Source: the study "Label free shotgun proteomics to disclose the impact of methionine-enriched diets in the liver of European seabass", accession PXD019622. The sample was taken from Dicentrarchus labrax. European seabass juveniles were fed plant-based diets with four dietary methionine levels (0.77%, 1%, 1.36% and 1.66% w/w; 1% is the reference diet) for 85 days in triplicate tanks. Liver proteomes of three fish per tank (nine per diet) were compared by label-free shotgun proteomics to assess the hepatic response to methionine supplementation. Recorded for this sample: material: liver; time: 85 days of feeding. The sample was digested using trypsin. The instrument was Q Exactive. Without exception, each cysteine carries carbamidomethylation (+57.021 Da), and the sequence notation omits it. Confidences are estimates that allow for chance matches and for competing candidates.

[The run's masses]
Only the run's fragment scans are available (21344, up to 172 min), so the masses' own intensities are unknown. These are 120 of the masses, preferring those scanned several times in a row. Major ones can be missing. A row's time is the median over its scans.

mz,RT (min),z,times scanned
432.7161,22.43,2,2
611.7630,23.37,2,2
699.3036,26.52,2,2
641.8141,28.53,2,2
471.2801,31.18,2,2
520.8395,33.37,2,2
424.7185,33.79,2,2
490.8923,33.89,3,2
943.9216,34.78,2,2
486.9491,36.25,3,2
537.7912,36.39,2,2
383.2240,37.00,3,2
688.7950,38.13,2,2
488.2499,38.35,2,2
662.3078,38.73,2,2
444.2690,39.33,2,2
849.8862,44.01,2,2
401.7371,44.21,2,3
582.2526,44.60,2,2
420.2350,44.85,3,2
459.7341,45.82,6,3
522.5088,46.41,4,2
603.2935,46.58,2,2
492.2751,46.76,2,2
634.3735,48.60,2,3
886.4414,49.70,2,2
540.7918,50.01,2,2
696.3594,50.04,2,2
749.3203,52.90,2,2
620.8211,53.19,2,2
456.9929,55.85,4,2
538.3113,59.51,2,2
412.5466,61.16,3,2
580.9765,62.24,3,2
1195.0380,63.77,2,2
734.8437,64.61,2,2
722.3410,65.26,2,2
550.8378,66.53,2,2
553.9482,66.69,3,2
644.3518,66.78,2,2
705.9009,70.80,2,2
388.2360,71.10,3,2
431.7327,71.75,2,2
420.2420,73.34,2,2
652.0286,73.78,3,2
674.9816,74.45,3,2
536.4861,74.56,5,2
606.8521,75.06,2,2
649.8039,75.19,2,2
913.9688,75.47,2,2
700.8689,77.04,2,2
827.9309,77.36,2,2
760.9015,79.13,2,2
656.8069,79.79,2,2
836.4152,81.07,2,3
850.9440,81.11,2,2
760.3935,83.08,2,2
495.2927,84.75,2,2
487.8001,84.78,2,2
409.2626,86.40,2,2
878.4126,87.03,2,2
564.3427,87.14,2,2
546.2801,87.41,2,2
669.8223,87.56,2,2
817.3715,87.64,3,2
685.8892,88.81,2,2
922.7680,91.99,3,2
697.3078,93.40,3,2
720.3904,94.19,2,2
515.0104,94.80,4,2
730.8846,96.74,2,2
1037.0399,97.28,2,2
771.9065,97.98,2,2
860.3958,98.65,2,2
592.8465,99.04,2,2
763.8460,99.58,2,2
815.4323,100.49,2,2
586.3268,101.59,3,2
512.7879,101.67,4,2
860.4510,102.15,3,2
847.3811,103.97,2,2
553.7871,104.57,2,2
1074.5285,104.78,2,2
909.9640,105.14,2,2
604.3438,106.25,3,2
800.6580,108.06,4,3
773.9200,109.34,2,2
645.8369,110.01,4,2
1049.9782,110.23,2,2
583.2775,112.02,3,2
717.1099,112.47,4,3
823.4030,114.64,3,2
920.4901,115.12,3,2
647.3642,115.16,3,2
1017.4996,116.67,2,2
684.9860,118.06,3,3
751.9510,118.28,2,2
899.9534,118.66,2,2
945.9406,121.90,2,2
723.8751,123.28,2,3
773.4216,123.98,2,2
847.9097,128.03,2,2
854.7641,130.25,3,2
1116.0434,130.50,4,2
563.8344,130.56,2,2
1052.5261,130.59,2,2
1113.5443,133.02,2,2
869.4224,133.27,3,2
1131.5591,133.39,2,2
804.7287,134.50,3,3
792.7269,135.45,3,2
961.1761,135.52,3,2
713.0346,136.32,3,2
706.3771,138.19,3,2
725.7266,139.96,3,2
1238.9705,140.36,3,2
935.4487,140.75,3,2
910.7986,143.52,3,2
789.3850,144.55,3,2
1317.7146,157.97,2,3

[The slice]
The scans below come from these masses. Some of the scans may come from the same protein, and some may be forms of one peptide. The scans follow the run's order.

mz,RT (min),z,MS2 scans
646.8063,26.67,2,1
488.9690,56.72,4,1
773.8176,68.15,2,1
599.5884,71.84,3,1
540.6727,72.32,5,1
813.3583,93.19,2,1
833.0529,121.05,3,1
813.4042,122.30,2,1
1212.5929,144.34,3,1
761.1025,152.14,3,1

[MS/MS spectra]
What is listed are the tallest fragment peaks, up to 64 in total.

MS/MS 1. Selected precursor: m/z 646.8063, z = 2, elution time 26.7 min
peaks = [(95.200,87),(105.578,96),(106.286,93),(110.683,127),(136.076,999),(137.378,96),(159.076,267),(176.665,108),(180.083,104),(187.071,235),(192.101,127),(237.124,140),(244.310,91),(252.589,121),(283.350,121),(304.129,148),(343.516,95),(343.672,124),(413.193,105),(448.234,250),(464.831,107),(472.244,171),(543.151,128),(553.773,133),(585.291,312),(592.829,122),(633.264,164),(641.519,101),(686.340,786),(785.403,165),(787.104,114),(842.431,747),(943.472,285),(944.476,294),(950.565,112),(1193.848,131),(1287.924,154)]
Proposed peptide: GEYTGVTHCLR, probability 0.99
Labelled peaks: 448.234 = y3, 585.291 = y4, 686.340 = y5, 343.672 = y5++, 785.403 = y6, 842.431 = y7, 943.472 = y8, 472.244 = y8++, 553.773 = y9++, 187.071 = b2, 159.076 = a2, 136.076 = imm Y, 944.476 = y8 iso1

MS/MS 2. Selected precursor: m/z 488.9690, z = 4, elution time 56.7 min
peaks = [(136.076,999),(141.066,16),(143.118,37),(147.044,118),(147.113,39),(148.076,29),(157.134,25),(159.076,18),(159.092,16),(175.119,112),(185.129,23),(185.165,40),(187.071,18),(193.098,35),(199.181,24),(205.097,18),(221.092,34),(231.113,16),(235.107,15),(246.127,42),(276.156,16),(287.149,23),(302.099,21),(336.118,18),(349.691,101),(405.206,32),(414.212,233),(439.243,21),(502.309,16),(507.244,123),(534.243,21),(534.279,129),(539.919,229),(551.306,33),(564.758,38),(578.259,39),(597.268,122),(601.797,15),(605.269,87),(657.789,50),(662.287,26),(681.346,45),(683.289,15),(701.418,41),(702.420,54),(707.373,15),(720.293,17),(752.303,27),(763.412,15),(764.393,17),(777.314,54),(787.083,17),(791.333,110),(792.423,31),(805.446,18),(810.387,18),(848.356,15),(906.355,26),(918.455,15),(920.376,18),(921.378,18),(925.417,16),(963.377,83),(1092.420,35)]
Proposed peptide: YGDFRADDADEFGYRR, probability 0.99
Labelled peaks: 175.119 = y1, 551.306 = y4, 276.156 = y4++, 349.691 = y5++, 414.212 = y6++, 507.244 = y8++, 564.758 = y9++, 657.789 = y11++, 539.919 = y13+++, 578.259 = y14+++, 597.268 = y15+++, 221.092 = b2, 336.118 = b3, 534.279 = y4-NH3, 681.346 = y5-NH3, 810.387 = y6-NH3, 405.206 = y6-H2O++, 925.417 = y7-NH3, 193.098 = a2, 159.076 = AD-CO internal, 187.071 = AD internal, 205.097 = FG internal, 302.099 = ADD internal, 136.076 = imm Y

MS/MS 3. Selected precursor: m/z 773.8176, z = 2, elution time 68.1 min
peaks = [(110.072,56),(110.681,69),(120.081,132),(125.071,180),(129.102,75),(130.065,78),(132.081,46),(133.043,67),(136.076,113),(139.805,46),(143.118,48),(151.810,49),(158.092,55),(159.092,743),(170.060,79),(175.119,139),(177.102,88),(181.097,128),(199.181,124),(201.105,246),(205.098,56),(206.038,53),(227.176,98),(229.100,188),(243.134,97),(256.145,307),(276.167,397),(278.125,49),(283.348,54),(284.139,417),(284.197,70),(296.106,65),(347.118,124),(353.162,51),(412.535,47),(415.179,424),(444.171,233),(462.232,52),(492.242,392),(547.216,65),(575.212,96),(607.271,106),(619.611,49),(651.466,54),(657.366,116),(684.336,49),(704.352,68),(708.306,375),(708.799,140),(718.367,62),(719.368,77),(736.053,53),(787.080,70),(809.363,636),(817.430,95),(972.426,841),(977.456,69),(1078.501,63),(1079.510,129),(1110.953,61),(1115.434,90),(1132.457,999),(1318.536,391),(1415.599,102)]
Proposed peptide: MPWCYTTDSETR, probability 0.99
Labelled peaks: 175.119 = y1, 276.167 = y2, 492.242 = y4, 607.271 = y5, 809.363 = y7, 972.426 = y8, 1132.457 = y9, 1318.536 = y10, 1415.599 = y11, 229.100 = b2, 415.179 = b3, 575.212 = b4, 158.092 = y1-NH3, 1115.434 = y9-NH3, 201.105 = a2, 547.216 = a4, 256.145 = PW-CO internal, 284.139 = PW internal, 347.118 = WC internal, 444.171 = PWC internal, 133.043 = imm C(cam), 136.076 = imm Y, 159.092 = imm W

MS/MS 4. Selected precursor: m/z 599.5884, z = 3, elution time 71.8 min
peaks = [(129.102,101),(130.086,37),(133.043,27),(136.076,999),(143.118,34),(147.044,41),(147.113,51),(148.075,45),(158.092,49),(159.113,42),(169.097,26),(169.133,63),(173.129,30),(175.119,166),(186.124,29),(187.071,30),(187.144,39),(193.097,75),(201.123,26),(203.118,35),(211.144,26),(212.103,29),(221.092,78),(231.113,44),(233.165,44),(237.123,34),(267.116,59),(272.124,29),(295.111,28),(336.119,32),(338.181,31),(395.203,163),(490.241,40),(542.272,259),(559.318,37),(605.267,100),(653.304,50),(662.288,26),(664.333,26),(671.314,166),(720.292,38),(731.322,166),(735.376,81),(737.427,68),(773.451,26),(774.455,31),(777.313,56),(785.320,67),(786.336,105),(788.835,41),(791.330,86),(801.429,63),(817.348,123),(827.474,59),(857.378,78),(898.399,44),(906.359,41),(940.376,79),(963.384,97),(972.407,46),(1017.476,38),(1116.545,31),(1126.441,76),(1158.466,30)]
Relative to scan 2, this peptide measures about 156.10 Da lighter. The peaks in common include that scan's b2, b3 and y1. Shifted by that mass: that scan's y4 to 395.203 (y3 here).
Proposed peptide: YGDFRADDADEFGYR, probability 0.99
Labelled peaks: 175.119 = y1, 338.181 = y2, 395.203 = y3, 542.272 = y4, 671.314 = y5, 786.336 = y6, 857.378 = y7, 972.407 = y8, 1158.466 = y10, 731.322 = y12++, 788.835 = y13++, 817.348 = y14++, 221.092 = b2, 336.119 = b3, 940.376 = b8, 1126.441 = b10, 158.092 = y1-NH3, 653.304 = y5-H2O, 193.097 = a2, 187.071 = AD internal, 490.241 = DFRA internal, 136.076 = imm Y

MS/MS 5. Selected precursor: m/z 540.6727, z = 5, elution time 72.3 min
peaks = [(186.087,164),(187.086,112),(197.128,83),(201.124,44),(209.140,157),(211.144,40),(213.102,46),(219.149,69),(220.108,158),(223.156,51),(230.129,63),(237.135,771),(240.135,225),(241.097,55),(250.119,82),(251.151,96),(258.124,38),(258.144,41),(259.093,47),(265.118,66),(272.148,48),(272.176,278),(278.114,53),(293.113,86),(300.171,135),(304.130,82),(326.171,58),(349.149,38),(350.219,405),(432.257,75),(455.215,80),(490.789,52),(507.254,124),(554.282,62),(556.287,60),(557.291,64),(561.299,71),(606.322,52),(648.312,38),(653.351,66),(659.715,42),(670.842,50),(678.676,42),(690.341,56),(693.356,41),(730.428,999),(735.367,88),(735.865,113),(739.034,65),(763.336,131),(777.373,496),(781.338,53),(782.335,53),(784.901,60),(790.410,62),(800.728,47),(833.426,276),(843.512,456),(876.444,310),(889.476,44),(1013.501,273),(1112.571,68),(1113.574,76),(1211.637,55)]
Proposed peptide: IWANYEEKPVEEVVHVSEEKER, probability 0.99
Labelled peaks: 432.257 = y3, 561.299 = y4, 690.341 = y5, 777.373 = y6, 876.444 = y7, 1013.501 = y8, 507.254 = y8++, 1112.571 = y9, 1211.637 = y10, 606.322 = y10++, 670.842 = y11++, 735.367 = y12++, 784.901 = y13++, 833.426 = y14++, 739.034 = y18+++, 800.728 = y20+++, 300.171 = b2, 648.312 = b5, 272.148 = y4-H2O++, 272.176 = a2, 326.171 = PVE internal, 349.149 = ANY internal, 455.215 = PVEE internal, 554.282 = PVEEV internal, 653.351 = PVEEVV internal, 735.865 = y12++ iso1, 1113.574 = y9 iso1

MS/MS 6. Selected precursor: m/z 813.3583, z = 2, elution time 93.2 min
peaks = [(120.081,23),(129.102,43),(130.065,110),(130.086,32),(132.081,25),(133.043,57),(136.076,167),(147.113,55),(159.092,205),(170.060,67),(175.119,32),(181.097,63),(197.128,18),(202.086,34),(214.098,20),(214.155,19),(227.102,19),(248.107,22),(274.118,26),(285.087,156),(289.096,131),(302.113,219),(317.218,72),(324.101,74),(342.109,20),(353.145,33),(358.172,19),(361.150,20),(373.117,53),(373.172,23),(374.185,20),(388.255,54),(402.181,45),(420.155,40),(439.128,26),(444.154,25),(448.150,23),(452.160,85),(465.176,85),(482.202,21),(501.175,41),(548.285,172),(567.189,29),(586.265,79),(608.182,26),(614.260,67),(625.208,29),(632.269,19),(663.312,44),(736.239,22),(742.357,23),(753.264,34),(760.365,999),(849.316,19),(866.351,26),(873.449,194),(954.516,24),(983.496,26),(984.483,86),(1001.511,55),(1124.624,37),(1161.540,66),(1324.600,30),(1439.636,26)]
Proposed peptide: WDYCQIPDCAGLK, probability 0.99
Labelled peaks: 147.113 = y1, 317.218 = y3, 388.255 = y4, 548.285 = y5, 663.312 = y6, 760.365 = y7, 873.449 = y8, 1001.511 = y9, 1161.540 = y10, 1324.600 = y11, 1439.636 = y12, 302.113 = b2, 465.176 = b3, 625.208 = b4, 753.264 = b5, 866.351 = b6, 129.102 = y1-H2O, 130.086 = y1-NH3, 742.357 = y7-H2O, 983.496 = y9-H2O, 984.483 = y9-NH3, 736.239 = b5-NH3, 849.316 = b6-NH3, 274.118 = a2, 289.096 = CQ internal, 324.101 = YC internal, 373.117 = PDC internal, 402.181 = CQI internal, 439.128 = DYC internal, 444.154 = PDCA internal, 452.160 = YCQ internal, 501.175 = PDCAG internal, 567.189 = DYCQ internal, 614.260 = PDCAGL internal, 133.043 = imm C(cam), 136.076 = imm Y, 159.092 = imm W

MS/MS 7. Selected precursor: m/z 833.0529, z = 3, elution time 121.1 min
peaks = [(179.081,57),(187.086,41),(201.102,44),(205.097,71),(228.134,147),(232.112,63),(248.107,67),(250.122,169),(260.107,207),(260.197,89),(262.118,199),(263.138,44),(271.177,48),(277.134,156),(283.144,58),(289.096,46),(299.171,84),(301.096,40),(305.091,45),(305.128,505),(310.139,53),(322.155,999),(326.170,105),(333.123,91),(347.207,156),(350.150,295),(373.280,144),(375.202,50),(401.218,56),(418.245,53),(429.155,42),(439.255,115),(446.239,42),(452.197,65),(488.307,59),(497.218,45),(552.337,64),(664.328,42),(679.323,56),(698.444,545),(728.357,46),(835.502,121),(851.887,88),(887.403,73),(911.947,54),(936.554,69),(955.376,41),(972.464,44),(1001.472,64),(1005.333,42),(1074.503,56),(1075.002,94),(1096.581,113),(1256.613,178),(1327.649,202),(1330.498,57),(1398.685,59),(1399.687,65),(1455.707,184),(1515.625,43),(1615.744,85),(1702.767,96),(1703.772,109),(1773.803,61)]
Proposed peptide: WYFGGLASCGAACCTHPLDLIK, probability 0.99
Labelled peaks: 260.197 = y2, 373.280 = y3, 488.307 = y4, 698.444 = y6, 835.502 = y7, 936.554 = y8, 1096.581 = y9, 1256.613 = y10, 1327.649 = y11, 664.328 = y11++, 1398.685 = y12, 1455.707 = y13, 728.357 = y13++, 1615.744 = y14, 1702.767 = y15, 851.887 = y15++, 1773.803 = y16, 887.403 = y16++, 972.464 = y18++, 1074.503 = y20++, 350.150 = b2, 497.218 = b3, 322.155 = a2, 205.097 = FG internal, 228.134 = GGL internal, 262.118 = FGG internal, 289.096 = CGA internal, 299.171 = GGLA internal, 305.091 = SCG internal, 326.170 = PLD internal, 375.202 = FGGL internal, 439.255 = PLDL internal, 552.337 = PLDLI internal, 1075.002 = y20++ iso1, 1399.687 = y12 iso1, 1703.772 = y15 iso1

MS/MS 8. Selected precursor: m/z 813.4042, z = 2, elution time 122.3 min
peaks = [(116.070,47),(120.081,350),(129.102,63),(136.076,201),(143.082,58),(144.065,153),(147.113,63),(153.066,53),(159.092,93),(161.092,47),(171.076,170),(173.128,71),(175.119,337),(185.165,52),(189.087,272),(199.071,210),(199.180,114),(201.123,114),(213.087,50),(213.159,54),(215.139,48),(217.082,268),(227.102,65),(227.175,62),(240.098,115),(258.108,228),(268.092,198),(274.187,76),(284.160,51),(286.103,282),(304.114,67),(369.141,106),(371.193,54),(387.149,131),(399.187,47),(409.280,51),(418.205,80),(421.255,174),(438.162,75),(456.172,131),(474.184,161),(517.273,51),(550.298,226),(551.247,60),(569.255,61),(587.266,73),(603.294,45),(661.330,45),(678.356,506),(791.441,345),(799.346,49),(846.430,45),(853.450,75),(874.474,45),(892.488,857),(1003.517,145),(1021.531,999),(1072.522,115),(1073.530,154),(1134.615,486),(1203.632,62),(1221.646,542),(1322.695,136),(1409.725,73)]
Proposed peptide: DTSTSLETIQEFVR, probability 0.99
Labelled peaks: 175.119 = y1, 274.187 = y2, 421.255 = y3, 550.298 = y4, 678.356 = y5, 791.441 = y6, 892.488 = y7, 1021.531 = y8, 1134.615 = y9, 1221.646 = y10, 1322.695 = y11, 1409.725 = y12, 217.082 = b2, 304.114 = b3, 661.330 = y5-NH3, 874.474 = y7-H2O, 1003.517 = y8-H2O, 1203.632 = y10-H2O, 199.071 = b2-H2O, 286.103 = b3-H2O, 387.149 = b4-H2O, 474.184 = b5-H2O, 587.266 = b6-H2O, 189.087 = a2, 173.128 = SL-CO internal, 201.123 = SL internal, 215.139 = TI internal, 240.098 = QE-H2O internal, 258.108 = QE internal, 371.193 = IQE internal, 120.081 = imm F

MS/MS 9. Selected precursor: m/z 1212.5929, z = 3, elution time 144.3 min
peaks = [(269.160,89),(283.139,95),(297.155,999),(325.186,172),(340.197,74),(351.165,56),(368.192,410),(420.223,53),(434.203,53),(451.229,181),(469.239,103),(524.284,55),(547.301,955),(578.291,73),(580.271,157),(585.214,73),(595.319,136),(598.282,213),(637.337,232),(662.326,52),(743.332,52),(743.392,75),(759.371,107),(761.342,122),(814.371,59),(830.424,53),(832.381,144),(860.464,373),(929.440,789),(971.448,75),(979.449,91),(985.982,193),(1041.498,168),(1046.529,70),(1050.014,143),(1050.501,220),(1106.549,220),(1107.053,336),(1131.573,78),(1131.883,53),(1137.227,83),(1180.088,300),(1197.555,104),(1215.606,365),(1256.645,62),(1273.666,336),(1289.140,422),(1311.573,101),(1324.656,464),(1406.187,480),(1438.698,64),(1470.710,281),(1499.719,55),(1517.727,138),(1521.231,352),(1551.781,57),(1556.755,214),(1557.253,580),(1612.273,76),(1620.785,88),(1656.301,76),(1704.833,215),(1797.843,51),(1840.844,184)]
Proposed peptide: NLPAQATEYAFAFIQIPQDEDARADVVDCIVR, probability 0.99
Labelled peaks: 547.301 = y4, 662.326 = y5, 860.464 = y7, 1046.529 = y9, 1273.666 = y11, 637.337 = y11++, 1517.727 = y13, 759.371 = y13++, 929.440 = y16++, 985.982 = y17++, 1050.014 = y18++, 1106.549 = y19++, 1180.088 = y20++, 1215.606 = y21++, 1289.140 = y22++, 1324.656 = y23++, 1406.187 = y24++, 1470.710 = y25++, 1521.231 = y26++, 1556.755 = y27++, 1620.785 = y28++, 1656.301 = y29++, 1704.833 = y30++, 325.186 = b3, 524.284 = b5, 595.319 = b6, 743.392 = y6-H2O, 1256.645 = y11-NH3, 1499.719 = y13-H2O, 1840.844 = y16-NH3, 1612.273 = y28-NH3++, 578.291 = b6-NH3, 971.448 = b9-NH3, 1041.498 = b10-H2O, 297.155 = PAQ internal, 368.192 = PAQA internal, 469.239 = PAQAT internal, 585.214 = PQDED internal, 598.282 = PAQATE internal, 1107.053 = y19++ iso1, 1557.253 = y27++ iso1

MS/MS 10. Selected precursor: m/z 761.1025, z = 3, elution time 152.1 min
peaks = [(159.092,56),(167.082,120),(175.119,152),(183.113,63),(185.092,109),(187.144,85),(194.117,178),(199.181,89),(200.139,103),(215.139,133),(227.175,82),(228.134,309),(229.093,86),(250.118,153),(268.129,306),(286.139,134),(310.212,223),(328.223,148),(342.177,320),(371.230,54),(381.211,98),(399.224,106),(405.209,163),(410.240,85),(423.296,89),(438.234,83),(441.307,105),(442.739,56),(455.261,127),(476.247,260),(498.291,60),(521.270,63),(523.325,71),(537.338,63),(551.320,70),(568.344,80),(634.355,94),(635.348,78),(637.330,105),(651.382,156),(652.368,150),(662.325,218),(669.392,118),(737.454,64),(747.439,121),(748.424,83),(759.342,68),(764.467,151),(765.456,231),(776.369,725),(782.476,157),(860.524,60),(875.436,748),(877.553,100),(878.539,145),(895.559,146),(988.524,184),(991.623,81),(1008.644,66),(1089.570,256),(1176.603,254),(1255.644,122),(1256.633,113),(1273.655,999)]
Proposed peptide: LNNILTLLLPSTLVNWATER, probability 0.99
Labelled peaks: 175.119 = y1, 405.209 = y3, 476.247 = y4, 662.325 = y5, 776.369 = y6, 875.436 = y7, 988.524 = y8, 1089.570 = y9, 1176.603 = y10, 1273.655 = y11, 637.330 = y11++, 228.134 = b2, 342.177 = b3, 455.261 = b4, 568.344 = b5, 669.392 = b6, 782.476 = b7, 895.559 = b8, 1008.644 = b9, 759.342 = y6-NH3, 1255.644 = y11-H2O, 1256.633 = y11-NH3, 438.234 = b4-NH3, 551.320 = b5-NH3, 651.382 = b6-H2O, 652.368 = b6-NH3, 764.467 = b7-H2O, 765.456 = b7-NH3, 877.553 = b8-H2O, 878.539 = b8-NH3, 991.623 = b9-NH3, 200.139 = a2, 167.082 = PS-H2O internal, 185.092 = PS internal, 187.144 = LT-CO internal, 199.181 = IL-CO internal, 215.139 = LT internal, 227.175 = IL internal, 229.093 = NN internal, 268.129 = PST-H2O internal, 286.139 = PST internal, 310.212 = ILT-H2O internal, 328.223 = ILT internal, 399.224 = LPST internal, 441.307 = ILTL internal, 498.291 = PSTLV internal, 159.092 = imm W

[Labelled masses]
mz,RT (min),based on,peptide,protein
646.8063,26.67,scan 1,GEYTGVTHCLR,slc25a10b
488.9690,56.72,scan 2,YGDFRADDADEFGYRR,snd1
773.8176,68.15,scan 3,MPWCYTTDSETR,plg
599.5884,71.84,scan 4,YGDFRADDADEFGYR,snd1
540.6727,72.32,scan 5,IWANYEEKPVEEVVHVSEEKER,snd1
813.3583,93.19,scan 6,WDYCQIPDCAGLK,plg
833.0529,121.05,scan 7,WYFGGLASCGAACCTHPLDLIK,slc25a10b
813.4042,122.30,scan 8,DTSTSLETIQEFVR,N-acylneuraminate cytidylyltransferase (A0A8C4HC24)
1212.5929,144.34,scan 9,NLPAQATEYAFAFIQIPQDEDARADVVDCIVR,snd1
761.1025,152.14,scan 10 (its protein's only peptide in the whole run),LNNILTLLLPSTLVNWATER,Flavin-containing monooxygenase (A0A8P4G5U3) (rests on one peptide)

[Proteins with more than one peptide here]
- Scans 1 and 7: 2 peptides of Mitochondrial dicarboxylate carrier (slc25a10b, A0A8P4GS38). These scans cover residues 9-30 and 231-241 of its 286 residues.
- Scans 2, 4, 5 and 9: 4 peptides of Staphylococcal nuclease domain-containing protein (snd1, A0A8P4FZI6). These scans cover residues 658-679, 789-820 and 896-911 of its 911 residues.
- Scans 3 and 6: 2 peptides of Plasminogen (plg, A0A8C4EPU0). These scans cover residues 332-343 and 564-576 of its 820 residues.